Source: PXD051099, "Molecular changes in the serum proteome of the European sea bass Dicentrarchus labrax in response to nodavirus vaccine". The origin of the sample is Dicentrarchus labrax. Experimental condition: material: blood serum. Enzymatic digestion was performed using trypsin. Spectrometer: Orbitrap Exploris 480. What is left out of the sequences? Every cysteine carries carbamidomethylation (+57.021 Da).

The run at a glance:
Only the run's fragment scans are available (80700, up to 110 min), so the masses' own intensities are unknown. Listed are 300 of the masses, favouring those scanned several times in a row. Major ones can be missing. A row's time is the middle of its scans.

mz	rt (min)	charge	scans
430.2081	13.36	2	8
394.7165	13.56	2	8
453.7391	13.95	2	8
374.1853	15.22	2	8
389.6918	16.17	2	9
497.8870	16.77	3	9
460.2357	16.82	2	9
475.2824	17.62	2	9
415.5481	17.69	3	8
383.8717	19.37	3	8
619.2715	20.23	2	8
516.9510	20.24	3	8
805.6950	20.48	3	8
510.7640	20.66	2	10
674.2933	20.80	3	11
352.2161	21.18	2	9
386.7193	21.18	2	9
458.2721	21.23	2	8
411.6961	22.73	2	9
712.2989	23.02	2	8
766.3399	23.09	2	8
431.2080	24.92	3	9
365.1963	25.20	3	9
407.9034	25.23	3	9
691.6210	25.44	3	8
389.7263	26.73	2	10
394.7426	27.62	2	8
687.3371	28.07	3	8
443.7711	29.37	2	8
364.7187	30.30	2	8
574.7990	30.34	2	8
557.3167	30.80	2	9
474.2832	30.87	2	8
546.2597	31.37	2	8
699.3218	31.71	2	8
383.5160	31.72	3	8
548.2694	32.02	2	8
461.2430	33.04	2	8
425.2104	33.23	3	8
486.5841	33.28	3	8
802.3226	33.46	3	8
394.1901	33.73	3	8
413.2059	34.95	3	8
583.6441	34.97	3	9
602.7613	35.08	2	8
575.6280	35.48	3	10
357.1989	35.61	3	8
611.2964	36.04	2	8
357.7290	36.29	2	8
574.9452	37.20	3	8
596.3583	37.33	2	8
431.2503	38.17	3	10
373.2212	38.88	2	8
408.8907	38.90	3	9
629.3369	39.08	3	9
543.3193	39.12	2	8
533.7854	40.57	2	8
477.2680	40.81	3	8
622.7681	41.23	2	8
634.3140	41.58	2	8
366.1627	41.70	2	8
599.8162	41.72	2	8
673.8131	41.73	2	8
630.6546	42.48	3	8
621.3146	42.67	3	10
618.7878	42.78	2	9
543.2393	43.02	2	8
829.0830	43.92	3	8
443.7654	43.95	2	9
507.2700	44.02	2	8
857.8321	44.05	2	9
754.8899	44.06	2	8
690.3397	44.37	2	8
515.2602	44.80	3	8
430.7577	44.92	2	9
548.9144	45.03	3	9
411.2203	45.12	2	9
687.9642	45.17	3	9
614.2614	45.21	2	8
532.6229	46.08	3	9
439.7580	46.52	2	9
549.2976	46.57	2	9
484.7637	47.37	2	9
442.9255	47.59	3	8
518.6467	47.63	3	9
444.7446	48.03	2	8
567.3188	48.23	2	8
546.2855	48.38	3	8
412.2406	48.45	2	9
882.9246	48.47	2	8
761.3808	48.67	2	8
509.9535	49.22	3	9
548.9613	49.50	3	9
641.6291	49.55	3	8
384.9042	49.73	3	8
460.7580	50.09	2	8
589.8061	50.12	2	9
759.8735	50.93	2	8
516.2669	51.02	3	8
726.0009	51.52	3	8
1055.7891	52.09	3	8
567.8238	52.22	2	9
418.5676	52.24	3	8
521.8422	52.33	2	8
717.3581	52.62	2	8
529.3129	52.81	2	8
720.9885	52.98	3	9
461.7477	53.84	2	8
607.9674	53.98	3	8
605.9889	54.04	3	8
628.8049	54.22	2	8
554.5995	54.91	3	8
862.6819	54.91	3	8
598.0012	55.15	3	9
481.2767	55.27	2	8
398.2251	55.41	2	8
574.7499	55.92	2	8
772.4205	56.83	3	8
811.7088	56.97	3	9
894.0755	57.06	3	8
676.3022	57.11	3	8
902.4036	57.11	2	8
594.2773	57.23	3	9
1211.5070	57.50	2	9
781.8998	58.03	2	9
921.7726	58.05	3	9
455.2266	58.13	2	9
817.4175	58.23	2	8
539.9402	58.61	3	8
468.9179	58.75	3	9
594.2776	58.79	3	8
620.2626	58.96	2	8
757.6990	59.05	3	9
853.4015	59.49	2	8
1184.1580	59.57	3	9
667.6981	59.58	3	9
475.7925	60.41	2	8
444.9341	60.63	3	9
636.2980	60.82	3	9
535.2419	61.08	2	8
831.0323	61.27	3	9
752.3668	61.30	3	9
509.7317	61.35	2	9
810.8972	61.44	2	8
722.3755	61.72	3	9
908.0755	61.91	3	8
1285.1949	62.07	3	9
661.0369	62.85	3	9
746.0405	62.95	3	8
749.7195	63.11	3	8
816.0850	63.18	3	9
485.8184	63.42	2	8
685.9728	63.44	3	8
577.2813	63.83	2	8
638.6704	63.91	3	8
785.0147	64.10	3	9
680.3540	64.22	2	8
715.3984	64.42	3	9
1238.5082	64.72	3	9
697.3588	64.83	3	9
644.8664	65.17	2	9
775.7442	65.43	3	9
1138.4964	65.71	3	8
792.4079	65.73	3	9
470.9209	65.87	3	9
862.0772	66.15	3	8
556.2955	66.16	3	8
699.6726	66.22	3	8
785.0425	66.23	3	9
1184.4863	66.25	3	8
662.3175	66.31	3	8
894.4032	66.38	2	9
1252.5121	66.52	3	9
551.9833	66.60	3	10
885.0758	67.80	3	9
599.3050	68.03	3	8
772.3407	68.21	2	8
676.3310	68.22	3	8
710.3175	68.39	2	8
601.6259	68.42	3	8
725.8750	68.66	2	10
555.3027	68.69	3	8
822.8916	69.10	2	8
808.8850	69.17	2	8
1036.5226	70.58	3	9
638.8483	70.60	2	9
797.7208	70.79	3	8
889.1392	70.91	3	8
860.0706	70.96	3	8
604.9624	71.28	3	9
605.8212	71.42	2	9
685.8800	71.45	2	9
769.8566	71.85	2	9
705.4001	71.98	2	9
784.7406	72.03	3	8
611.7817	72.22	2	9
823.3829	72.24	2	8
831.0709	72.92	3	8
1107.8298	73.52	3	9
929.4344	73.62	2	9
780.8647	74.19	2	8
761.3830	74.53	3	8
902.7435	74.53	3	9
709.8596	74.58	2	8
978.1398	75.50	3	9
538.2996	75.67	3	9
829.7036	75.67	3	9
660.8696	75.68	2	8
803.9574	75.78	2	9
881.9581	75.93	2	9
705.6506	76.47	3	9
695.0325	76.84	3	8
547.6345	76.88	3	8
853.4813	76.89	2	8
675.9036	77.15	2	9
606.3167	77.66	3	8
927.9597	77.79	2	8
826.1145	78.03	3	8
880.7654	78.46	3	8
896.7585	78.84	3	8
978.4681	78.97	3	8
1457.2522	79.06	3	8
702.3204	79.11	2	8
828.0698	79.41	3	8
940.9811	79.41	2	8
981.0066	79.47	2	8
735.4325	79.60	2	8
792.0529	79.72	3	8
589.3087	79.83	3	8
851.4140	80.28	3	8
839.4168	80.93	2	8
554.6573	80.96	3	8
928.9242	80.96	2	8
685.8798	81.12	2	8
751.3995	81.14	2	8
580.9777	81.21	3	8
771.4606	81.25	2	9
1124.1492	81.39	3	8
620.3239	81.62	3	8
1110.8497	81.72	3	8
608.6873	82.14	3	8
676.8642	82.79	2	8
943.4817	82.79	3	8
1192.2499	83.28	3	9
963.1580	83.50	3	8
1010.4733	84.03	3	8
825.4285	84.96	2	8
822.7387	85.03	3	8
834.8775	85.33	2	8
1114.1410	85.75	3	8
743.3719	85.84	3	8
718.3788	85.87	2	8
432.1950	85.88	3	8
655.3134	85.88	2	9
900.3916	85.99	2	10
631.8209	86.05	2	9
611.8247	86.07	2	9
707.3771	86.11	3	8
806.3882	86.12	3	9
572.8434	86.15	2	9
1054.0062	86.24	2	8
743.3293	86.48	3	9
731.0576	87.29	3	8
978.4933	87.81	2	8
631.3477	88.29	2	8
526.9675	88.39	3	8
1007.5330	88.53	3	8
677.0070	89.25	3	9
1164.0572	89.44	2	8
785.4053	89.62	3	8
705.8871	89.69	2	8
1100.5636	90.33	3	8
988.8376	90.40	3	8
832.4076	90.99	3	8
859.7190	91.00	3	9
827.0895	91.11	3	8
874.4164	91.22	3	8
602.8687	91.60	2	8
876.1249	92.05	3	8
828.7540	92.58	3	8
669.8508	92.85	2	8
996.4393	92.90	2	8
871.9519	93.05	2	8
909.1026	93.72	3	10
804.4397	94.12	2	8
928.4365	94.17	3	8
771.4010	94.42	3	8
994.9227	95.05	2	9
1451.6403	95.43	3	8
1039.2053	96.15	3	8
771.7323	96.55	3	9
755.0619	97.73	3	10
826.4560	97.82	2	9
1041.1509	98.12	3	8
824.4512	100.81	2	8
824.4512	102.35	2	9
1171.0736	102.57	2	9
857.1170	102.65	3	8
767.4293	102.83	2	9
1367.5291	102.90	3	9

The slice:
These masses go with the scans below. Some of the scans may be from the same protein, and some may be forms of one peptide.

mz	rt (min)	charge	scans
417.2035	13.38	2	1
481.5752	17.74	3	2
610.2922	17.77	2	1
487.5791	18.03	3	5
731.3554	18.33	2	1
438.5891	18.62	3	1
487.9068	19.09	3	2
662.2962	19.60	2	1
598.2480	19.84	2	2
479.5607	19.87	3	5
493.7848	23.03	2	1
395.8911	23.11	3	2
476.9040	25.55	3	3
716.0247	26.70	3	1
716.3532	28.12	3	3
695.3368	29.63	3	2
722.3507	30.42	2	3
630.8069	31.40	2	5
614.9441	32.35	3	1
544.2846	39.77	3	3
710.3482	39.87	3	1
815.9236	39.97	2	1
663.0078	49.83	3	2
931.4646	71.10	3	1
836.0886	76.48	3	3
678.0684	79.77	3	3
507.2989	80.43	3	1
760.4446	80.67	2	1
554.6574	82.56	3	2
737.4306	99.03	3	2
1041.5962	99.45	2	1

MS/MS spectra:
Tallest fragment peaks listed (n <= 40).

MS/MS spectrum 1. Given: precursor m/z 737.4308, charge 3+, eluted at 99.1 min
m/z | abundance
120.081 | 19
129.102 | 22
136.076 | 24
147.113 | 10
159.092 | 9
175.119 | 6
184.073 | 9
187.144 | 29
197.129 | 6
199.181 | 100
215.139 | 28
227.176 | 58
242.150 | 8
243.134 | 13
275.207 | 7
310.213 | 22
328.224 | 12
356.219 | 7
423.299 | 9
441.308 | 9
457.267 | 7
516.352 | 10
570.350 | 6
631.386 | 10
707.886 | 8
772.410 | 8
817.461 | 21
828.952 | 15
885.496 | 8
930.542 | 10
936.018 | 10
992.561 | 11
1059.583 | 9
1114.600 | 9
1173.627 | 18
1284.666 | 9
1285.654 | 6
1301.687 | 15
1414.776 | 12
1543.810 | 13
Fragment ions: 147.113 y1 +K, 275.207 y2 +K, 516.352 y4 +LQ, 817.461 y6 +WD, 930.542 y7 +I, 1059.583 y8 +E, 1173.627 y9 +N, 1301.687 y10 +Q, 1414.776 y11 +L, 707.886 y11++, 1543.810 y12 +E, 772.410 y12++, 828.952 y13++ +I, 885.496 y14++ +I, 936.018 y15++ +T, 992.561 y16++ +L, 227.176 b2 +II, 441.308 b4 +LT, 129.102 y1-H2O, 1284.666 y10-NH3, 423.299 b4-H2O, 199.181 a2, 187.144 internal-LT-CO, 197.129 internal-LT-H2O, 215.139 internal-LT, 242.150 internal-LQ, 243.134 internal-IE, 310.213 internal-ILT-H2O, 328.224 internal-ILT, 356.219 internal-IIE, 457.267 internal-TIIE, 159.092 imm. W
Candidate: IILTIIELQNEIWDLQKK [secure]

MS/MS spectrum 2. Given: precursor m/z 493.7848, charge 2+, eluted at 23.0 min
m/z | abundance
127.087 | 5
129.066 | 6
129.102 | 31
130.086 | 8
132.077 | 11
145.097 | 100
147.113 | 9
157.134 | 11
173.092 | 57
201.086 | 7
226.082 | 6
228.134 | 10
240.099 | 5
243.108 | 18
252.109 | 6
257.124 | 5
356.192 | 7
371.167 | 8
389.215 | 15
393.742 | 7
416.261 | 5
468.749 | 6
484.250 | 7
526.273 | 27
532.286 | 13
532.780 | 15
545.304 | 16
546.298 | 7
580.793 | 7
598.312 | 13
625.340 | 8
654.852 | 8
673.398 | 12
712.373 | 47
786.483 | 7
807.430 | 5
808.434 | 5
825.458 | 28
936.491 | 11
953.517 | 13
Fragment ions: 416.261 y3 +LQR, 545.304 y4 +E, 673.398 y5 +K, 786.483 y6 +I, 393.742 y6++, 201.086 b2 +AE, 173.092 a2
Candidate: AEIKELQR [favoured]

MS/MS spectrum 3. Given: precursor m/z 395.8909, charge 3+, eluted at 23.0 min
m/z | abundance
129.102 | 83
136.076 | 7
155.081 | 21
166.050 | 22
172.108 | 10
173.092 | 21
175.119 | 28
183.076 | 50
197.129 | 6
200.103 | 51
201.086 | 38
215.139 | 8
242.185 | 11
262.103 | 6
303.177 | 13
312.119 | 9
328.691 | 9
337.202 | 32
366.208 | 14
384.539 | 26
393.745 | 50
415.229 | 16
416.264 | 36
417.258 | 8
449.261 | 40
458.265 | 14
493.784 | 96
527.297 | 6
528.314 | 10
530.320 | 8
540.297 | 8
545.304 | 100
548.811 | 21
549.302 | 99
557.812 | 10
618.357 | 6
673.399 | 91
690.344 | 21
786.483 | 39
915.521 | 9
Fragment ions: 175.119 y1 +R, 303.177 y2 +Q, 416.264 y3 +L, 545.304 y4 +E, 673.399 y5 +K, 337.202 y5++, 786.483 y6 +I, 393.745 y6++, 915.521 y7 +E, 458.265 y7++, 493.784 y8++ +A, 557.812 y9++ +Q, 200.103 b2 +AQ, 527.297 y4-H2O, 328.691 y5-NH3++, 449.261 y7-H2O++, 548.811 y9-H2O++, 549.302 y9-NH3++, 183.076 b2-NH3, 172.108 a2, 173.092 internal-AE-CO, 201.086 internal-AE, 242.185 internal-IK
Candidate: AQAEIKELQR [secure]

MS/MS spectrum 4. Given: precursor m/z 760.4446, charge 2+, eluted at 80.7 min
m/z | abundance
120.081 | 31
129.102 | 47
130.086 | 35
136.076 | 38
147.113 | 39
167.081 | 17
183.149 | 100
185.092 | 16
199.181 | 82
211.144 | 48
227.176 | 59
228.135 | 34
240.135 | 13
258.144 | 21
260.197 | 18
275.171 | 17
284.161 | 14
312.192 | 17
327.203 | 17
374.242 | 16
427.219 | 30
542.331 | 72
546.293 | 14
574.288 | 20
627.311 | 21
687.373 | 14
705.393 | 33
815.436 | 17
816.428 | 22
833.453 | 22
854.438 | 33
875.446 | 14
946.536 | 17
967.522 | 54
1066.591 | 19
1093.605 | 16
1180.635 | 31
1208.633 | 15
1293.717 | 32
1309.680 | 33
Fragment ions: 147.113 y1 +K, 260.197 y2 +L, 627.311 y5 +HDD, 854.438 y7 +NL, 967.522 y8 +I, 1066.591 y9 +V, 1180.635 y10 +N, 1293.717 y11 +L, 227.176 b2 +LI, 129.102 y1-H2O, 130.086 y1-NH3, 199.181 a2, 327.203 internal-LNV
Candidate: LILNVINLHDDLK [secure]

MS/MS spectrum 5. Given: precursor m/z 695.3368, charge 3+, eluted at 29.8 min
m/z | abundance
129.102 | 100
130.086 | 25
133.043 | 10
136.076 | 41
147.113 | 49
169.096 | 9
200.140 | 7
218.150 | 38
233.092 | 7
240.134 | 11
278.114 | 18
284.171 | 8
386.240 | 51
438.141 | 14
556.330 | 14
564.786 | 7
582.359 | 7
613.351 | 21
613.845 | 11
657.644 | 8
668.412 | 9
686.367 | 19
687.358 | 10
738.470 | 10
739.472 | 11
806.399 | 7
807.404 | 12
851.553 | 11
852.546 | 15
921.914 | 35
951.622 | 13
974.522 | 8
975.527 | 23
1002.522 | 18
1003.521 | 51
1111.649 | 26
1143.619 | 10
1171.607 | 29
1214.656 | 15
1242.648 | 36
Fragment ions: 147.113 y1 +K, 921.914 y15++, 657.644 y16+++ +K, 129.102 y1-H2O, 130.086 y1-NH3, 133.043 imm. C(cam), 136.076 imm. Y
Candidate: LKSEECSGLEERYEQVK [uncertain]

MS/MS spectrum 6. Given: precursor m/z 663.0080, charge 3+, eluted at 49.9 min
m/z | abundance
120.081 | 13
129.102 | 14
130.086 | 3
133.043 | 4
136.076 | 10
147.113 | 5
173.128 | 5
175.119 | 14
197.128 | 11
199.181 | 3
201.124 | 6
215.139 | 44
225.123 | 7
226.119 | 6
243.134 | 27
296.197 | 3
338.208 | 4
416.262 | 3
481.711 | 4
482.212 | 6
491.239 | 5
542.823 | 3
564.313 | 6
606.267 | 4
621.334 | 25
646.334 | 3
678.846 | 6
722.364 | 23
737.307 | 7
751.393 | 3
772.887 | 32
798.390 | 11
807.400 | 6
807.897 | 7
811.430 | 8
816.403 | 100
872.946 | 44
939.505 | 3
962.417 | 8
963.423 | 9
Fragment ions: 175.119 y1 +R, 416.262 y3 +LQ, 564.313 y9++, 621.334 y10++ +N, 678.846 y11++ +D, 722.364 y12++ +S, 772.887 y13++ +T, 816.403 y14++ +S, 872.946 y15++ +I, 243.134 b2 +EL, 807.400 y14-H2O++, 807.897 y14-NH3++, 225.123 b2-H2O, 338.208 b3-H2O, 215.139 a2, 173.128 internal-IS-CO, 201.124 internal-IS
Candidate: ELISTSDNPERISELQR [secure]
Probably mixed in: EKM[Oxidation]IVQFEPQMDGCVR (3+, m/z 661.64): 491.239 y4, 606.267 y5, 737.307 y6, 962.417 y8

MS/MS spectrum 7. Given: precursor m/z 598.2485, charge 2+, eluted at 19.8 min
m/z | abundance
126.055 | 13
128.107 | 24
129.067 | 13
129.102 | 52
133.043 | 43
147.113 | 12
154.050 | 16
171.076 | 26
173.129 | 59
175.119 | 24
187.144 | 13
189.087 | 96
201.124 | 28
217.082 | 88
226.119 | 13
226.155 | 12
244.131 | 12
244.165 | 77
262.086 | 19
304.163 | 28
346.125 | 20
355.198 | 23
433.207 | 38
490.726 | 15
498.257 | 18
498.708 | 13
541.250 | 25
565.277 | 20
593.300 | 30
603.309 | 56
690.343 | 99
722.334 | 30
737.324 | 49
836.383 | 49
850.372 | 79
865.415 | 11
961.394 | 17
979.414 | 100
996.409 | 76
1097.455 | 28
Fragment ions: 175.119 y1 +R, 304.163 y2 +E, 433.207 y3 +E, 603.309 y5 +GL, 690.343 y6 +S, 850.372 y7 +C, 979.414 y8 +E, 217.082 b2 +SE, 346.125 b3 +E, 189.087 a2, 133.043 imm. C(cam)
Candidate: SEECSGLEER [secure]

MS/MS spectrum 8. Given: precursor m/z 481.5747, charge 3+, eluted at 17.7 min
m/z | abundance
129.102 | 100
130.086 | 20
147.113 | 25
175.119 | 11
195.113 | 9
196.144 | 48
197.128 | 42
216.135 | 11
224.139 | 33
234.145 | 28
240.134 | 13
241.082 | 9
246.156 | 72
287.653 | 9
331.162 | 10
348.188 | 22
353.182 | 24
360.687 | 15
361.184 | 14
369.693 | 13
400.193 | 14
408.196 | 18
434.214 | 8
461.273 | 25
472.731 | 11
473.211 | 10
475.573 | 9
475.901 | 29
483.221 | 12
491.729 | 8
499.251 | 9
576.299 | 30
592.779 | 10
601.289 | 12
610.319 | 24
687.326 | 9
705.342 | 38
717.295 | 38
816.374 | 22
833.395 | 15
Fragment ions: 147.113 y1 +K, 234.145 y2 +S, 348.188 y3 +N, 461.273 y4 +L, 576.299 y5 +D, 705.342 y6 +E, 833.395 y7 +Q, 601.289 y10++ +E[Dehydrated]EK, 353.182 b3 +QLE[Dehydrated], 610.319 b5 +EK, 369.693 b6++ +Q, 434.214 b7++ +E, 491.729 b8++ +D, 129.102 y1-H2O, 130.086 y1-NH3, 216.135 y2-H2O, 331.162 y3-NH3, 687.326 y6-H2O, 816.374 y7-NH3, 408.196 y7-H2O++, 592.779 y10-NH3++, 224.139 b2-H2O, 360.687 b6-H2O++, 475.573 p-H2O+++, 475.901 p-NH3+++, 241.082 internal-E[Dehydrated]E
Candidate: QLE[Dehydrated]EKQEDLNSK [favoured]; alternatively QLEE[Dehydrated]KQEDLNSK [outside chance]
These differ only in where the modification sits.

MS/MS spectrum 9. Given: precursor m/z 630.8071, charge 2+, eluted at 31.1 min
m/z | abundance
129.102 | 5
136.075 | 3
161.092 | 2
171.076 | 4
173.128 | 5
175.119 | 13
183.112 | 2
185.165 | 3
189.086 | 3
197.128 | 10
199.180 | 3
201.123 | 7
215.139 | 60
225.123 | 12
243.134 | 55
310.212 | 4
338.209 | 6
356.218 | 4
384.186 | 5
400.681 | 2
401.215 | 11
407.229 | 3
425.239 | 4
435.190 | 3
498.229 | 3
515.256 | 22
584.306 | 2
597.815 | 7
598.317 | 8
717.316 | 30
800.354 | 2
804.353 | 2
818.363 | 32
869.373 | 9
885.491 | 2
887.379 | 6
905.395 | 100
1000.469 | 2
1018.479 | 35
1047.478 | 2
Fragment ions: 175.119 y1 +R, 401.215 y3 +PE, 515.256 y4 +N, 717.316 y6 +SD, 818.363 y7 +T, 905.395 y8 +S, 1018.479 y9 +I, 243.134 b2 +EL, 356.218 b3 +I, 384.186 y3-NH3, 498.229 y4-NH3, 800.354 y7-H2O, 400.681 y7-H2O++, 887.379 y8-H2O, 1000.469 y9-H2O, 225.123 b2-H2O, 338.209 b3-H2O, 425.239 b4-H2O, 215.139 a2, 161.092 internal-ST-CO, 171.076 internal-ST-H2O, 173.128 internal-IS-CO, 183.112 internal-IS-H2O, 189.086 internal-ST, 201.123 internal-IS
Candidate: ELISTSDNPER [secure]

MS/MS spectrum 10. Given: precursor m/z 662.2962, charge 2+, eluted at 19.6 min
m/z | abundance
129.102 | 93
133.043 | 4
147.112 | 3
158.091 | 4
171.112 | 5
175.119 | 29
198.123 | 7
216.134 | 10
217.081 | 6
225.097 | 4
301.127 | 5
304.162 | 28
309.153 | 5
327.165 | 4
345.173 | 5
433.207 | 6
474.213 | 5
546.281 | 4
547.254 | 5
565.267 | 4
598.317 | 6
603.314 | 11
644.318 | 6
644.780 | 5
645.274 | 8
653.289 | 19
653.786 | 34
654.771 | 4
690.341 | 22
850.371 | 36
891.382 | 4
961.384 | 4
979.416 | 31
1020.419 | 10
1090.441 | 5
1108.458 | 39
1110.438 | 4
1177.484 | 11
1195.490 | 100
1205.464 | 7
Relative to scan 7, this peptide measures about 128.10 Da heavier. Shared peaks include that scan's y1, y2, y3, y5, y6, y7 and y8. Shifted by that mass: that scan's b2 to 345.173 (b3 here), b3 to 474.213 (b4 here).
Fragment ions: 175.119 y1 +R, 304.162 y2 +E, 433.207 y3 +E, 546.281 y4 +L, 603.314 y5 +G, 690.341 y6 +S, 850.371 y7 +C, 979.416 y8 +E, 1108.458 y9 +E, 1195.490 y10 +S, 216.134 b2 +KS, 345.173 b3 +E, 474.213 b4 +E, 891.382 b8, 1020.419 b9 +E, 158.091 y1-NH3, 1090.441 y9-H2O, 1177.484 y10-H2O, 198.123 b2-H2O, 327.165 b3-H2O, 653.289 p-H2O++, 653.786 p-NH3++, 171.112 internal-GL, 217.081 internal-SE, 133.043 imm. C(cam)
Candidate: KSEECSGLEER [secure]

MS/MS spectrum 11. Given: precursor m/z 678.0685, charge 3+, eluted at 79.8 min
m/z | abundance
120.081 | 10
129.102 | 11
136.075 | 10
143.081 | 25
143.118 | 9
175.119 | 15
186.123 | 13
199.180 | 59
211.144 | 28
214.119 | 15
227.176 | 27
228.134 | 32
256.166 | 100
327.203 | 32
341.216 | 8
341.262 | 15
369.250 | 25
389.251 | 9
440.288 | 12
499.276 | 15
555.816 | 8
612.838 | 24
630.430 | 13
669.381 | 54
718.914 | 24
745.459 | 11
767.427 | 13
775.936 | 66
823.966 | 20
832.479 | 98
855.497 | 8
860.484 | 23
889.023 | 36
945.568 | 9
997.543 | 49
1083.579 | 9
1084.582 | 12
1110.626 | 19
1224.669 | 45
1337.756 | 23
Fragment ions: 175.119 y1 +R, 389.251 y3 +TL, 630.430 y5 +LK, 745.459 y6 +D, 860.484 y7 +D, 997.543 y8 +H, 499.276 y8++, 1110.626 y9 +L, 555.816 y9++, 1224.669 y10 +N, 612.838 y10++, 1337.756 y11 +I, 669.381 y11++, 718.914 y12++ +V, 775.936 y13++ +N, 832.479 y14++ +L, 889.023 y15++ +I, 945.568 y16++ +L, 143.081 b2 +AA, 256.166 b3 +L, 369.250 b4 +I, 186.123 y3-H2O++, 767.427 y13-NH3++, 823.966 y14-NH3++, 199.180 internal-LI-CO, 214.119 internal-NV, 227.176 internal-LI, 228.134 internal-LN, 327.203 internal-LNV, 341.216 internal-ILN, 440.288 internal-ILNV
Candidate: AALILNVINLHDDLKTLR [secure]

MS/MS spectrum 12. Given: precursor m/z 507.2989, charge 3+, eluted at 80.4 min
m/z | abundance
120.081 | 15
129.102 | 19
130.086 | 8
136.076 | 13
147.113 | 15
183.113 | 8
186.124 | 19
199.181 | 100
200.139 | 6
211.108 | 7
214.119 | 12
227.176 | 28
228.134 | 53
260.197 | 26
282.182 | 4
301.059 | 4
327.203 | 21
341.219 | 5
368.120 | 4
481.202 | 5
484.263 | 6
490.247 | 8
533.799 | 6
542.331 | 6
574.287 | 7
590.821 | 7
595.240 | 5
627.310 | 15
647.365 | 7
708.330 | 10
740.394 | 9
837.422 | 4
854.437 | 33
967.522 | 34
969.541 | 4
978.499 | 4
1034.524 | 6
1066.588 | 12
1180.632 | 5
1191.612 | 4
Same neutral mass as scan 4, at another charge and at about the same time. The peaks in common include that scan's b2, y1, y2, y5, y7, y8, y9 and y10.
Fragment ions: 147.113 y1 +K, 260.197 y2 +L, 490.247 y4 +DD, 627.310 y5 +H, 740.394 y6 +L, 854.437 y7 +N, 967.522 y8 +I, 484.263 y8++, 1066.588 y9 +V, 533.799 y9++, 1180.632 y10 +N, 590.821 y10++, 647.365 y11++ +L, 227.176 b2 +LI, 129.102 y1-H2O, 130.086 y1-NH3, 199.181 a2, 186.124 internal-NV-CO, 200.139 internal-LN-CO, 214.119 internal-NV, 228.134 internal-LN, 327.203 internal-LNV, 341.219 internal-ILN, 368.120 internal-HDD, 481.202 internal-LHDD
Candidate: LILNVINLHDDLK [secure]

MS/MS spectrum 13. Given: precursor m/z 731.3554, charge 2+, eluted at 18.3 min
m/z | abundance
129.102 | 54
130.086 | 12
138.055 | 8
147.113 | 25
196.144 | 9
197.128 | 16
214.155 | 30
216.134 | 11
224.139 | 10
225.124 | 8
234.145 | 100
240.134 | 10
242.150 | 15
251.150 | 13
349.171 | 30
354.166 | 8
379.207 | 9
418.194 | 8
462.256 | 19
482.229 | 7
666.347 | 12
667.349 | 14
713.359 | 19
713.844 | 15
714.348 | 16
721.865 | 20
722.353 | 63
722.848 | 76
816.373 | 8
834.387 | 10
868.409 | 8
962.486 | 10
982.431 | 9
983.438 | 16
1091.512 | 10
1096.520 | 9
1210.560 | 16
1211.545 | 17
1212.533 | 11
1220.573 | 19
Fragment ions: 147.113 y1 +K, 234.145 y2 +S, 349.171 y3 +N[Deamidated], 462.256 y4 +L, 834.387 y7 +QED, 962.486 y8 +K, 1091.512 y9 +E, 1220.573 y10 +E, 242.150 b2 +QL, 129.102 y1-H2O, 130.086 y1-NH3, 216.134 y2-H2O, 816.373 y7-H2O, 224.139 b2-H2O, 225.124 b2-NH3, 354.166 b3-NH3, 482.229 b4-H2O, 868.409 b7-NH3, 982.431 b8-H2O, 983.438 b8-NH3, 1096.520 b9-NH3, 1210.560 b10-H2O, 1211.545 b10-NH3, 214.155 a2, 722.353 p-H2O++, 722.848 p-NH3++
Candidate: QLEEKQEDLN[Deamidated]SK [secure]

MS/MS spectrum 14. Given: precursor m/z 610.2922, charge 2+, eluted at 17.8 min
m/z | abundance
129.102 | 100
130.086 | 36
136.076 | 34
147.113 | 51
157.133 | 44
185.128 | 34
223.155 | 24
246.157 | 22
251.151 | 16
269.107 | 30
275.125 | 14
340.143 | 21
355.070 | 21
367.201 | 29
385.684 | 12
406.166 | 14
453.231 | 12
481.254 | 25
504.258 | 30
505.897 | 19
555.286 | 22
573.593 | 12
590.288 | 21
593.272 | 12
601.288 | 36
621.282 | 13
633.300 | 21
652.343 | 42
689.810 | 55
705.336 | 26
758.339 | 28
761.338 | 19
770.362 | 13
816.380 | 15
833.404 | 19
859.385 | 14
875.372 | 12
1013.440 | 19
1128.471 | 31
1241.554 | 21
Fragment ions: 147.113 y1 +K, 705.336 y6, 833.404 y7 +Q, 481.254 y8++ +K, 129.102 y1-H2O, 130.086 y1-NH3, 816.380 y7-NH3, 601.288 p-H2O++
Candidate: EEKQEDLNSK [probable]

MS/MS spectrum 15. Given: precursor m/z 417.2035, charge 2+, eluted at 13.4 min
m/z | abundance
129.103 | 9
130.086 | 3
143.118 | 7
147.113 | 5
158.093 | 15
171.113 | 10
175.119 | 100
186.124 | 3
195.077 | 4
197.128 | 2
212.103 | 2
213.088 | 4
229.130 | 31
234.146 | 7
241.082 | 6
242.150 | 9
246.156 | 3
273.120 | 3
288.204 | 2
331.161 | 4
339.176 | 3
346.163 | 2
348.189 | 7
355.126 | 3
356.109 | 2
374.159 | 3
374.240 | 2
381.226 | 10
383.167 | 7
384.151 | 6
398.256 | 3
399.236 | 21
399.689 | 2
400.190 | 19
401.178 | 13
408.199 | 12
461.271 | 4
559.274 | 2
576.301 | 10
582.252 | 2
Fragment ions: 147.113 y1 +K, 234.146 y2 +S, 348.189 y3 +N, 461.271 y4 +L, 576.301 y5 +D, 129.103 y1-H2O, 130.086 y1-NH3, 331.161 y3-NH3, 559.274 y5-NH3, 241.082 b2-NH3, 355.126 b3-H2O, 356.109 b3-NH3, 582.252 b5-H2O, 408.199 p-H2O++
Candidate: QEDLNSK [secure]

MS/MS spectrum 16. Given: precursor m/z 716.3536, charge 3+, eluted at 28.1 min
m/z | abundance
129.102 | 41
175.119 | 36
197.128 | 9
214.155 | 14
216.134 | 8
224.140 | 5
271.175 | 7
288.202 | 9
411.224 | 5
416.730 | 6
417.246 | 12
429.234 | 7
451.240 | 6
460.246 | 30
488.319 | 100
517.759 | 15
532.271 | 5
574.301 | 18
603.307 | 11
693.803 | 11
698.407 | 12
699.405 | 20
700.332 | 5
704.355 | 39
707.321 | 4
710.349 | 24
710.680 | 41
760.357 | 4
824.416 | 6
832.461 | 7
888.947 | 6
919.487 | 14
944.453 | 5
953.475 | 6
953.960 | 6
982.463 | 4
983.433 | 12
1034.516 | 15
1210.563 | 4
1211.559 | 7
Against scan 13, this peptide measures about 685.34 Da heavier. Moved by the same mass: that scan's y1 to 832.461 (y7 here), y2 to 919.487 (y8 here), y3 to 1034.516 (y9 here).
Fragment ions: 175.119 y1 +R, 417.246 y3 +IE, 532.271 y4 +D, 603.307 y5 +A, 704.355 y6 +T, 832.461 y7 +K, 416.730 y7++, 919.487 y8 +S, 460.246 y8++, 1034.516 y9 +N[Deamidated], 517.759 y9++, 574.301 y10++ +L, 760.357 y13++ +QED, 824.416 y14++ +K, 888.947 y15++ +E, 451.240 y8-H2O++, 944.453 y16-H2O++, 224.140 b2-H2O, 982.463 b8-H2O, 983.433 b8-NH3, 1210.563 b10-H2O, 1211.559 b10-NH3, 214.155 a2, 710.349 p-H2O+++, 710.680 p-NH3+++, 216.134 internal-SK
Candidate: QLEEKQEDLN[Deamidated]SKTADIER [secure]

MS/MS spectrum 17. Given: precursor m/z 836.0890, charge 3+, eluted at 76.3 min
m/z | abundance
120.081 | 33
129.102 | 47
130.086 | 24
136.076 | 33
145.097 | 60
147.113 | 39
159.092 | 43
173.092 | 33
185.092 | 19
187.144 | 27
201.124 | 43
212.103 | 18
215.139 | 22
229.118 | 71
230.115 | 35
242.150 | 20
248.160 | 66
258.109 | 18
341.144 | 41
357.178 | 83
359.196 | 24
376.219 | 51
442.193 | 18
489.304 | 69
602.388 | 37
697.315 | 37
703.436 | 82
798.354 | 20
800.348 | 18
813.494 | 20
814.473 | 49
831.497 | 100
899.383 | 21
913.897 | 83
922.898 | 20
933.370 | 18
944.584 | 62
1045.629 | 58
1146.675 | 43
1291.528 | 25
Fragment ions: 147.113 y1 +K, 248.160 y2 +T, 376.219 y3 +Q, 489.304 y4 +L, 602.388 y5 +L, 703.436 y6 +T, 831.497 y7 +Q, 944.584 y8 +L, 1045.629 y9 +T, 1146.675 y10 +T, 229.118 b2 +VE, 357.178 b3 +Q, 697.315 b6 +PDQ, 129.102 y1-H2O, 130.086 y1-NH3, 359.196 y3-NH3, 814.473 y7-NH3, 201.124 a2, 145.097 internal-AT-CO, 173.092 internal-AT, 187.144 internal-TL-CO, 212.103 internal-QT-H2O, 215.139 internal-TL, 230.115 internal-QT, 242.150 internal-LQ, 258.109 internal-EQ, 341.144 internal-QPD, 442.193 internal-PDQT
Candidate: VEQPDQTTSTSDATTLQTLLQTK [secure]

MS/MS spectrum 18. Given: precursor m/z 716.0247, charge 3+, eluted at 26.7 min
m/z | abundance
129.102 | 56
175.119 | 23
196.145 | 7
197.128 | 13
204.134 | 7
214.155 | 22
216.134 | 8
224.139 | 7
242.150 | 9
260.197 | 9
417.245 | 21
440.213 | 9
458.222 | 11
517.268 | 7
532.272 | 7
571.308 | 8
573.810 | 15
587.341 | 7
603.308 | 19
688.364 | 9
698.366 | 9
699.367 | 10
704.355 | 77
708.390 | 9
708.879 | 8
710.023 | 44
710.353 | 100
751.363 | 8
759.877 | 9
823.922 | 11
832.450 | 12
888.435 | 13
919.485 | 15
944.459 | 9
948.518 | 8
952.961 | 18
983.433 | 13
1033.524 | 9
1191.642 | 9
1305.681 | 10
Relative to scan 16, the neutral mass is about 0.99 Da lighter. Shared peaks include scan 16's y1, y3, y4, y5, y6, y7 and y8. Shifted by that mass, divided by the ion's charge: scan 16's y9 to 1033.524, y9++ to 517.268, y10++ to 573.810, y13++ to 759.877, y14++ to 823.922.
Fragment ions: 175.119 y1 +R, 417.245 y3 +IE, 532.272 y4 +D, 603.308 y5 +A, 704.355 y6 +T, 832.450 y7 +K, 919.485 y8 +S, 1033.524 y9 +N, 517.268 y9++, 573.810 y10++ +L, 759.877 y13++ +QED, 823.922 y14++ +K, 888.435 y15++ +E, 952.961 y16++ +E, 242.150 b2 +QL, 751.363 y13-NH3++, 944.459 y16-NH3++, 224.139 b2-H2O, 983.433 b8-NH3, 214.155 a2, 710.023 p-H2O+++, 710.353 p-NH3+++, 216.134 internal-SK
Candidate: QLEEKQEDLNSKTADIER [secure]

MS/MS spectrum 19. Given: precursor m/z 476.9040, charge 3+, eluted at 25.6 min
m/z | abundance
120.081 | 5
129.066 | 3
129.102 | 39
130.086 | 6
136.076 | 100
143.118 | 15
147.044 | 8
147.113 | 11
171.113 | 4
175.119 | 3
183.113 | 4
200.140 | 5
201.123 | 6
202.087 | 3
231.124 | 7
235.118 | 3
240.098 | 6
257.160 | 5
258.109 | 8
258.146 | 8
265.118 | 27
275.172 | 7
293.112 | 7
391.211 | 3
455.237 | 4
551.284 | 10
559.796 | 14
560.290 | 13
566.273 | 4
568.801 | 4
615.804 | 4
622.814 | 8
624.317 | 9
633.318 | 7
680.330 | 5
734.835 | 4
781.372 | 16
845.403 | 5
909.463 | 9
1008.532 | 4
Fragment ions: 147.113 y1 +K, 275.172 y2 +Q, 551.284 y4 +FE, 680.330 y5 +E, 781.372 y6 +T, 909.463 y7 +K, 455.237 y7++, 1008.532 y8 +V, 568.801 y9++ +Q, 633.318 y10++ +E, 293.112 b2 +YE, 129.102 y1-H2O, 130.086 y1-NH3, 257.160 y2-H2O, 258.146 y2-NH3, 559.796 y9-H2O++, 560.290 y9-NH3++, 624.317 y10-H2O++, 265.118 a2, 240.098 internal-EQ-H2O, 258.109 internal-EQ, 120.081 imm. F, 136.076 imm. Y
Candidate: YEQVKTEFEQK [secure]

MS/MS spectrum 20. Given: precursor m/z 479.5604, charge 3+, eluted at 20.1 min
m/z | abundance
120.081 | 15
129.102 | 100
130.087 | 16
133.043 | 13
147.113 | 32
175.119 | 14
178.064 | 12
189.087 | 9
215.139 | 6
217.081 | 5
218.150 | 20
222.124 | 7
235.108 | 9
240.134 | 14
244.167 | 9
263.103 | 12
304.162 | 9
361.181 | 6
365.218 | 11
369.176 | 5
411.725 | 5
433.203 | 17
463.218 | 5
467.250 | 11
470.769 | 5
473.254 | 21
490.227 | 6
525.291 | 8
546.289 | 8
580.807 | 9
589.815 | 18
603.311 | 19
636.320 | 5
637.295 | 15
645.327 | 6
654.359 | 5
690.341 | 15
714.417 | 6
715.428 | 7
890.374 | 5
Relative to scan 10, this peptide measures about 113.08 Da heavier. Shared peaks include scan 10's y1, y2, y3, y4, y5 and y6.
Fragment ions: 175.119 y1 +R, 304.162 y2 +E, 433.203 y3 +E, 546.289 y4 +L, 603.311 y5 +G, 690.341 y6 +S, 133.043 imm. C(cam)
Candidate: LKSEECSGLEER [secure]

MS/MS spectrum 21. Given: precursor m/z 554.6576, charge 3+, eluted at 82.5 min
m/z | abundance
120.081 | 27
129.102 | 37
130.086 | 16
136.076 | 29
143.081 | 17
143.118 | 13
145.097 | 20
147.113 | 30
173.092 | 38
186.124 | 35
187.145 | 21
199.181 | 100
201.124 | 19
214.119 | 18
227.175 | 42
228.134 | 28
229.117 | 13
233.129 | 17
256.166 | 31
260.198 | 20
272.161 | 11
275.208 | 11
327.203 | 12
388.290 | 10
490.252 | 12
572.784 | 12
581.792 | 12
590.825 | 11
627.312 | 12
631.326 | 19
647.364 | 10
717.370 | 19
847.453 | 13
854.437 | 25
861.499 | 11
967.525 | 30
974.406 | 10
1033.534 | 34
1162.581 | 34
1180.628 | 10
Against scan 12, this peptide measures about 142.08 Da heavier. The peaks in common include scan 12's y2, y4, y5, y7, y8, y10, y10++ and y11++.
Fragment ions: 147.113 y1 +K, 260.198 y2 +L, 490.252 y4 +DD, 627.312 y5 +H, 854.437 y7 +NL, 967.525 y8 +I, 1180.628 y10 +NV, 590.825 y10++, 647.364 y11++ +L, 143.081 b2 +AA, 256.166 b3 +L, 129.102 y1-H2O, 130.086 y1-NH3, 327.203 internal-LNV
Candidate: AALILNVINLHDDLK [secure]

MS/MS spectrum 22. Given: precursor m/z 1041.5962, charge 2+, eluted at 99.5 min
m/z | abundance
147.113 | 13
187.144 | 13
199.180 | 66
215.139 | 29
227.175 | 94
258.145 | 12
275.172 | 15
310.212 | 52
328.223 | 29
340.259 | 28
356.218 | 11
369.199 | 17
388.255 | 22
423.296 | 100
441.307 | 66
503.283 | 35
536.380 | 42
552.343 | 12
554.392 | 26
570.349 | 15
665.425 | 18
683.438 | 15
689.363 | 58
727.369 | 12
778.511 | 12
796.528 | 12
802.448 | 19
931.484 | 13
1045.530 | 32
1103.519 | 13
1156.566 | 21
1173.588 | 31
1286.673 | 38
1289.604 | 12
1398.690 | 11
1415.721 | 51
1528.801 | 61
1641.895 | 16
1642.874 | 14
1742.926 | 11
Relative to scan 1, this peptide measures about 128.09 Da lighter. The peaks in common include that scan's b2, b4 and y1. Moved by the same mass: that scan's y4 to 388.255 (y3 here), y6 to 689.363 (y5 here), y7 to 802.448 (y6 here), y8 to 931.484 (y7 here), y9 to 1045.530 (y8 here).
Fragment ions: 147.113 y1 +K, 275.172 y2 +Q, 388.255 y3 +L, 503.283 y4 +D, 689.363 y5 +W, 802.448 y6 +I, 931.484 y7 +E, 1045.530 y8 +N, 1173.588 y9 +Q, 1286.673 y10 +L, 1415.721 y11 +E, 1528.801 y12 +I, 1641.895 y13 +I, 1742.926 y14 +T, 227.175 b2 +II, 340.259 b3 +L, 441.307 b4 +T, 554.392 b5 +I, 258.145 y2-NH3, 1156.566 y9-NH3, 1398.690 y11-NH3, 423.296 b4-H2O, 536.380 b5-H2O, 778.511 b7-H2O, 199.180 a2, 187.144 internal-LT-CO, 215.139 internal-LT, 310.212 internal-ILT-H2O, 328.223 internal-ILT, 356.218 internal-IIE
Candidate: IILTIIELQNEIWDLQK [secure]

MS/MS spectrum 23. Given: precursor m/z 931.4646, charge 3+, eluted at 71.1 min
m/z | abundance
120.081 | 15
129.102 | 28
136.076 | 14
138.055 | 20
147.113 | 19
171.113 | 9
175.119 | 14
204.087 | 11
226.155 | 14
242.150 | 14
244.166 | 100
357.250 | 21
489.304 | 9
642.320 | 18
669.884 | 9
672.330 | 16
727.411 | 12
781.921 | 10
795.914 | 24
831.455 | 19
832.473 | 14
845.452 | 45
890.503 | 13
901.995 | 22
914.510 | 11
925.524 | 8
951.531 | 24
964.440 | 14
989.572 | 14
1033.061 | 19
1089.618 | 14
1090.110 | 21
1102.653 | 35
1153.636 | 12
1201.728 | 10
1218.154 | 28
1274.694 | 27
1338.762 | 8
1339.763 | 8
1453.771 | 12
Fragment ions: 147.113 y1 +K, 489.304 y4 +LQT, 832.473 y7 +Q[Deamidated]TL, 642.320 b5, 129.102 y1-H2O, 795.914 y15-H2O++, 964.440 b8-H2O
Candidate: ERVEQPDQTTSTSDATTLQ[Deamidated]TLLQTK [uncertain]

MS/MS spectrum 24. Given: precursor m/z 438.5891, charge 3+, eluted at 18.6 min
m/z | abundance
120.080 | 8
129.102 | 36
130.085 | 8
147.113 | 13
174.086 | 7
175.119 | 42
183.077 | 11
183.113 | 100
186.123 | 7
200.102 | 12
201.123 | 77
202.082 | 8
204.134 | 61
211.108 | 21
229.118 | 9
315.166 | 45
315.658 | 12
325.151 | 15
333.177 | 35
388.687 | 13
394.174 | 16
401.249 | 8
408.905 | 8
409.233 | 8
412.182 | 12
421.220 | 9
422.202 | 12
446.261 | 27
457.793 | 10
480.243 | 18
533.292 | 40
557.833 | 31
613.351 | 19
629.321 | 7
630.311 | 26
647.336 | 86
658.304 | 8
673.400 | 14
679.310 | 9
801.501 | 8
Compared with scan 3, this peptide measures about 128.09 Da heavier. Shared peaks include that scan's b2. Moved by the same mass, divided by the ion's charge: that scan's y4 to 673.400 (y5 here), y5 to 801.501 (y6 here), y5++ to 401.249 (y6++ here), y6++ to 457.793 (y7++ here), y8++ to 557.833 (y9++ here).
Fragment ions: 147.113 y1 +K, 673.400 y5, 801.501 y6 +K, 401.249 y6++, 457.793 y7++ +I, 557.833 y9++ +AE, 200.102 b2 +AQ, 129.102 y1-H2O, 130.085 y1-NH3, 613.351 y10-NH3++, 183.077 b2-NH3
Candidate: AQAEIKELQRK [probable]

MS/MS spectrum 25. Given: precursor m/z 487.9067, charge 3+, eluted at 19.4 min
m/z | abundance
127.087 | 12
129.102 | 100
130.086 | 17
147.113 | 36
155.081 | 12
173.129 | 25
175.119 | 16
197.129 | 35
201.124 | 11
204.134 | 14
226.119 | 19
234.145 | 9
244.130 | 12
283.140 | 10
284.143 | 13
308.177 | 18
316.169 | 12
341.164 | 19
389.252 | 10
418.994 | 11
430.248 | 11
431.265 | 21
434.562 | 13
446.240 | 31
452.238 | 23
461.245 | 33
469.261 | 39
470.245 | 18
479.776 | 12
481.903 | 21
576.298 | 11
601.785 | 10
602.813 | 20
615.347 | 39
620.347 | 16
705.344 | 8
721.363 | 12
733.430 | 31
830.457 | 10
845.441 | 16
Fragment ions: 147.113 y1 +K, 234.145 y2 +S, 576.298 y5 +DLN, 705.344 y6 +E, 129.102 y1-H2O, 130.086 y1-NH3, 601.785 y10-NH3++, 481.903 p-H2O+++
Candidate: Q[Deamidated]LEEKQEDLNSK [uncertain]; alternatively QLEEKQ[Deamidated]EDLNSK [outside chance]
These differ only in where the modification sits.

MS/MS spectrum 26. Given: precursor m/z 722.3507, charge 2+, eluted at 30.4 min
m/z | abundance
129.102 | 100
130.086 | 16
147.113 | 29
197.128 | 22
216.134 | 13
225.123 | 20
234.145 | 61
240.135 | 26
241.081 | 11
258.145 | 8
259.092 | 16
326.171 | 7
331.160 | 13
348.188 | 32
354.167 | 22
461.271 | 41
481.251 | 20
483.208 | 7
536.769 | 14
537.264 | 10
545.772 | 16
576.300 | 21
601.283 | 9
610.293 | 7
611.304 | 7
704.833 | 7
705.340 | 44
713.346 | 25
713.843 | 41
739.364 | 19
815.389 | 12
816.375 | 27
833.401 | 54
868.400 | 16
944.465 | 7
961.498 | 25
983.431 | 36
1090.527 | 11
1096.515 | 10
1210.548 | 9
Compared with scan 14, this peptide measures about 224.12 Da heavier. Shared peaks include scan 14's y1, y6, y7 and y8++.
Fragment ions: 147.113 y1 +K, 234.145 y2 +S, 348.188 y3 +N, 461.271 y4 +L, 576.300 y5 +D, 705.340 y6 +E, 833.401 y7 +Q, 961.498 y8 +K, 481.251 y8++, 1090.527 y9 +E, 545.772 y9++, 610.293 y10++ +E, 225.123 b2 +[Gln->pyro-Glu]-QL, 354.167 b3 +E, 483.208 b4 +E, 611.304 b5 +K, 739.364 b6 +Q, 868.400 b7 +E, 983.431 b8 +D, 1096.515 b9 +L, 1210.548 b10 +N, 129.102 y1-H2O, 130.086 y1-NH3, 216.134 y2-H2O, 331.160 y3-NH3, 815.389 y7-H2O, 816.375 y7-NH3, 944.465 y8-NH3, 536.769 y9-H2O++, 537.264 y9-NH3++, 601.283 y10-H2O++, 197.128 a2, 326.171 a3, 713.346 p-H2O++, 713.843 p-NH3++, 240.135 internal-EK-H2O, 241.081 internal-EE-H2O, 258.145 internal-EK, 259.092 internal-EE
Candidate: [Gln->pyro-Glu]-QLEEKQEDLNSK [secure]

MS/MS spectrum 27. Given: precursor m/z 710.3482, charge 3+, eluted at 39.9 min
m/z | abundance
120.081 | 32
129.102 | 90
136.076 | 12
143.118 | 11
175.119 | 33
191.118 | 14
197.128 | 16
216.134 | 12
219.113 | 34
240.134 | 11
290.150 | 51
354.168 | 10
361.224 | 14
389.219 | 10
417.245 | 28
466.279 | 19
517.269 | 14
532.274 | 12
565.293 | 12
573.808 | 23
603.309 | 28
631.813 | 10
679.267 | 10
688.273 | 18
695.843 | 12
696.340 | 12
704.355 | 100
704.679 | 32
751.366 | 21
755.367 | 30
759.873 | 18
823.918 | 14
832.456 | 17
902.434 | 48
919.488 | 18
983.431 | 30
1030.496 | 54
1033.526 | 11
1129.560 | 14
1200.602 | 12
Relative to scan 18, the neutral mass is about 17.03 Da lighter. Shared peaks include scan 18's y6, y7, y8, y9, y9++, y10++, y13++ and y14++.
Fragment ions: 175.119 y1 +R, 417.245 y3 +IE, 532.274 y4 +D, 603.309 y5 +A, 704.355 y6 +T, 832.456 y7 +K, 919.488 y8 +S, 1033.526 y9 +N, 517.269 y9++, 573.808 y10++ +L, 695.843 y12++ +ED, 759.873 y13++ +Q, 823.918 y14++ +K, 354.168 b3 +[Gln->pyro-Glu]-QLE, 983.431 b8, 565.293 y10-NH3++, 751.366 y13-NH3++, 197.128 a2, 704.679 p-NH3+++, 216.134 internal-SK, 696.340 y12++ isotope
Candidate: [Gln->pyro-Glu]-QLEEKQEDLNSKTADIER [secure]

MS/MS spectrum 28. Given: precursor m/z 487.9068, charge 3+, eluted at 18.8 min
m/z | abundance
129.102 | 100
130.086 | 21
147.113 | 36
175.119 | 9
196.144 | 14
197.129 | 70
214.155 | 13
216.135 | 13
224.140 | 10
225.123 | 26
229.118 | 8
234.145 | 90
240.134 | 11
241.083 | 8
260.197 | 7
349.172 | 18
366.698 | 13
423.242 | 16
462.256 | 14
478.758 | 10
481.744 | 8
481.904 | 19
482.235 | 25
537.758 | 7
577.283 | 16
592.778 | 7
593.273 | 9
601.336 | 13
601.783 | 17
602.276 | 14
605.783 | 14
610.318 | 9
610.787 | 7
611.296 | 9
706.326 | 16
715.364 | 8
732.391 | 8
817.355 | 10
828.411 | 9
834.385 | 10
Same neutral mass as scan 13, in a different charge state. Recurring here: scan 13's y1, y2, y3, y4 and y7.
Fragment ions: 147.113 y1 +K, 234.145 y2 +S, 349.172 y3 +N[Deamidated], 462.256 y4 +L, 577.283 y5 +D, 706.326 y6 +E, 834.385 y7 +Q, 481.744 y8++ +K, 610.787 y10++ +EE, 129.102 y1-H2O, 130.086 y1-NH3, 216.135 y2-H2O, 817.355 y7-NH3, 601.783 y10-H2O++, 602.276 y10-NH3++, 224.140 b2-H2O, 225.123 b2-NH3, 610.318 b5-H2O, 605.783 b10-H2O++, 214.155 a2, 481.904 p-H2O+++, 482.235 p-NH3+++, 229.118 internal-DL
Candidate: QLEEKQEDLN[Deamidated]SK [secure]

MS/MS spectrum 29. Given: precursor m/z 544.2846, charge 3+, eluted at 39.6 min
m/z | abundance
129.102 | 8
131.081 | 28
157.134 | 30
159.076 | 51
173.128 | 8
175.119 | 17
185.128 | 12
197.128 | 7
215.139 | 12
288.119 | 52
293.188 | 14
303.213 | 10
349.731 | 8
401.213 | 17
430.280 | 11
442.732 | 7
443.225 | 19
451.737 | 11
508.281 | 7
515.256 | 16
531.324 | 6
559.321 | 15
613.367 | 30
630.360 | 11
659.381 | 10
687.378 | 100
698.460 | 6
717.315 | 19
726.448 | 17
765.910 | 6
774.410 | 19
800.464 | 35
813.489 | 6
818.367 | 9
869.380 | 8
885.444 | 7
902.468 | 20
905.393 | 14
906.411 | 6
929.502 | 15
Against scan 9, this peptide measures about 370.23 Da heavier. Shared peaks include scan 9's y1, y3, y4, y6, y7 and y8. Moved by the same mass: scan 9's b2 to 613.367 (b5 here), b3 to 726.448 (b6 here).
Fragment ions: 175.119 y1 +R, 401.213 y3 +PE, 515.256 y4 +N, 717.315 y6 +SD, 818.367 y7 +T, 905.393 y8 +S, 215.139 b2 +TL, 613.367 b5 +REL, 726.448 b6 +I, 197.128 b2-H2O
Candidate: TLRELISTSDNPER [secure]
Probably mixed in: SAEIGAEALAR (2+, m/z 544.29): 159.076 b2, 288.119 b3, 559.321 y5, 630.360 y6, 687.378 y7, 800.464 y8, 929.502 y9

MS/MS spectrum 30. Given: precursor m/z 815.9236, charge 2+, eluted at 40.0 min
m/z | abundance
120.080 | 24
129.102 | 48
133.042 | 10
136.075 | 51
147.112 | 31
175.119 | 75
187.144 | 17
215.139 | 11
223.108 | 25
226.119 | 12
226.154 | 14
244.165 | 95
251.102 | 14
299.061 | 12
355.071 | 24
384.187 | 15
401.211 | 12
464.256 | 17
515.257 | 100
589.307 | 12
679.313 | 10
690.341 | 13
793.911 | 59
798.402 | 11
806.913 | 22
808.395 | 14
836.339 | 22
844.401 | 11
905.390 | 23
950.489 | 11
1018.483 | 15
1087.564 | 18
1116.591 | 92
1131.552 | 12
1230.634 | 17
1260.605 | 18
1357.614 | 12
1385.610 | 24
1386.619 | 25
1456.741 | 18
The same neutral mass as scan 29, in a different charge state and at about the same time. Recurring here: scan 29's b2, y1, y3, y4 and y8.
Fragment ions: 175.119 y1 +R, 401.211 y3 +PE, 515.257 y4 +N, 905.390 y8, 1018.483 y9 +I, 1131.552 y10 +L, 1260.605 y11 +E, 215.139 b2 +TL, 1116.591 b10, 1230.634 b11 +N, 1456.741 b13 +PE, 384.187 y3-NH3, 187.144 a2, 806.913 p-H2O++
Candidate: TLRELISTSDNPER [secure]

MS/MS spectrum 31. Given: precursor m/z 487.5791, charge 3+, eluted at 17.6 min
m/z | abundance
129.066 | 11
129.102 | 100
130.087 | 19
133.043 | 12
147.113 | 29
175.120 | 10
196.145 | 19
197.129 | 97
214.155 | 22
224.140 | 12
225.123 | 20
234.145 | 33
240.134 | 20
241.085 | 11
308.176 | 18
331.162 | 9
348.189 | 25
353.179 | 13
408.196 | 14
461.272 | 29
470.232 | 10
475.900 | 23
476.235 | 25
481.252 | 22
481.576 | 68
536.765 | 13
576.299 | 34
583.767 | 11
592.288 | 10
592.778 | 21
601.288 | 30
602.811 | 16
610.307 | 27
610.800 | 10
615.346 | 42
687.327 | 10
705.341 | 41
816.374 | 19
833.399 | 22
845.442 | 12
Relative to scan 13, this peptide measures about 0.98 Da lighter. Shared peaks include scan 13's y1 and y2. Moved by the same mass: that scan's y3 to 348.189, y4 to 461.272, y7 to 833.399.
Fragment ions: 147.113 y1 +K, 234.145 y2 +S, 348.189 y3 +N, 461.272 y4 +L, 576.299 y5 +D, 705.341 y6 +E, 353.179 y6++, 833.399 y7 +Q, 481.252 y8++ +K, 129.102 y1-H2O, 130.087 y1-NH3, 331.162 y3-NH3, 687.327 y6-H2O, 816.374 y7-NH3, 408.196 y7-H2O++, 536.765 y9-H2O++, 601.288 y10-H2O++, 224.140 b2-H2O, 225.123 b2-NH3, 214.155 a2, 481.576 p-H2O+++
Candidate: QLEEKQEDLNSK [secure]

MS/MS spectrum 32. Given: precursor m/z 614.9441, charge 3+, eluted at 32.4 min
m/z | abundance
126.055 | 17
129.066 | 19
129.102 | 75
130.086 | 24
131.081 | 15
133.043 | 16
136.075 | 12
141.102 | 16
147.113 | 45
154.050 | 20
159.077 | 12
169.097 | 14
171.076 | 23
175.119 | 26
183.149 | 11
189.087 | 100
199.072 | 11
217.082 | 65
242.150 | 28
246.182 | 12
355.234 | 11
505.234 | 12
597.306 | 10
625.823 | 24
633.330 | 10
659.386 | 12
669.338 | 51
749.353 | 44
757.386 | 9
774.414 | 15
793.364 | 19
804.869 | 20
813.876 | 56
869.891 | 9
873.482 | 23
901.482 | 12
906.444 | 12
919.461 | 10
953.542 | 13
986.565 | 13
Fragment ions: 147.113 y1 +K, 246.182 y2 +V, 597.306 y9++, 625.823 y10++ +G, 669.338 y11++ +S, 749.353 y12++ +C, 813.876 y13++ +E, 217.082 b2 +SE, 129.102 y1-H2O, 130.086 y1-NH3, 804.869 y13-H2O++, 869.891 y14-NH3++, 199.072 b2-H2O, 189.087 a2, 133.043 imm. C(cam), 136.075 imm. Y
Candidate: SEECSGLEERYEQVK [secure]
Probably mixed in: GALLVDRVEQK (2+, m/z 614.36): 129.066 b2, 242.150 b3, 355.234 b4, 659.386 y5, 774.414 y6, 873.482 y7, 953.542 b9, 986.565 y8

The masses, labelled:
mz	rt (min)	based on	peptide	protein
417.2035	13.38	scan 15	QEDLNSK	si:ch211-14a17.10
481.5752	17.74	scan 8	QLE[Dehydrated]EKQEDLNSK (site uncertain)	si:ch211-14a17.10
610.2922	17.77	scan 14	EEKQEDLNSK	si:ch211-14a17.10
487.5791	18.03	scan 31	QLEEKQEDLNSK	si:ch211-14a17.10
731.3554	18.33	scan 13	QLEEKQEDLN[Deamidated]SK	si:ch211-14a17.10
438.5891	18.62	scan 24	AQAEIKELQRK	si:ch211-14a17.10
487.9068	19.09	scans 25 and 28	QLEEKQEDLN[Deamidated]SK	si:ch211-14a17.10
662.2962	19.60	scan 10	KSEECSGLEER	si:ch211-14a17.10
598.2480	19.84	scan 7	SEECSGLEER	si:ch211-14a17.10
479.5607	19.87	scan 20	LKSEECSGLEER	si:ch211-14a17.10
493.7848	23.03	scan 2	AEIKELQR (uncertain)	si:ch211-14a17.10, if the peptide is right
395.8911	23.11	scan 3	AQAEIKELQR	si:ch211-14a17.10
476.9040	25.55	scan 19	YEQVKTEFEQK	si:ch211-14a17.10
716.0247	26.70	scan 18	QLEEKQEDLNSKTADIER	si:ch211-14a17.10
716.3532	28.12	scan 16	QLEEKQEDLN[Deamidated]SKTADIER	si:ch211-14a17.10
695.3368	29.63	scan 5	LKSEECSGLEERYEQVK (uncertain)	si:ch211-14a17.10, if the peptide is right
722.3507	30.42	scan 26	[Gln->pyro-Glu]-QLEEKQEDLNSK	si:ch211-14a17.10
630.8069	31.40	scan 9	ELISTSDNPER	si:ch211-14a17.10
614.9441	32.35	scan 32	SEECSGLEERYEQVK	si:ch211-14a17.10
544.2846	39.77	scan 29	TLRELISTSDNPER	si:ch211-14a17.10
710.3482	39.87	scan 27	[Gln->pyro-Glu]-QLEEKQEDLNSKTADIER	si:ch211-14a17.10
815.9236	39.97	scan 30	TLRELISTSDNPER	si:ch211-14a17.10
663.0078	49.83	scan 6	ELISTSDNPERISELQR	si:ch211-14a17.10
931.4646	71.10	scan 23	ERVEQPDQTTSTSDATTLQ[Deamidated]TLLQTK (uncertain)	si:ch211-14a17.10, if the peptide is right
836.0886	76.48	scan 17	VEQPDQTTSTSDATTLQTLLQTK	si:ch211-14a17.10
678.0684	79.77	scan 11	AALILNVINLHDDLKTLR	si:ch211-14a17.10
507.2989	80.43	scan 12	LILNVINLHDDLK	si:ch211-14a17.10
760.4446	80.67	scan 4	LILNVINLHDDLK	si:ch211-14a17.10
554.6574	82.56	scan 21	AALILNVINLHDDLK	si:ch211-14a17.10
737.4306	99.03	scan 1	IILTIIELQNEIWDLQKK	si:ch211-14a17.10
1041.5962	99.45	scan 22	IILTIIELQNEIWDLQK	si:ch211-14a17.10

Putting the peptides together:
- Scans 1, 3, 4, 6, 7, 8, 9, 10, 11, 12, 13, 14, 15, 16, 17, 18, 19, 20, 21, 22, 24, 26, 27, 28, 29, 30, 31 and 32: 20 peptides of B30.2/SPRY domain-containing protein (si:ch211-14a17.10, A0A8P4GA14). These scans cover residues 398-420, 427-437, 440-462, 474-526 and 533-550 of its 1580 residues. Scans 2, 5, 23 and 25 may belong here too.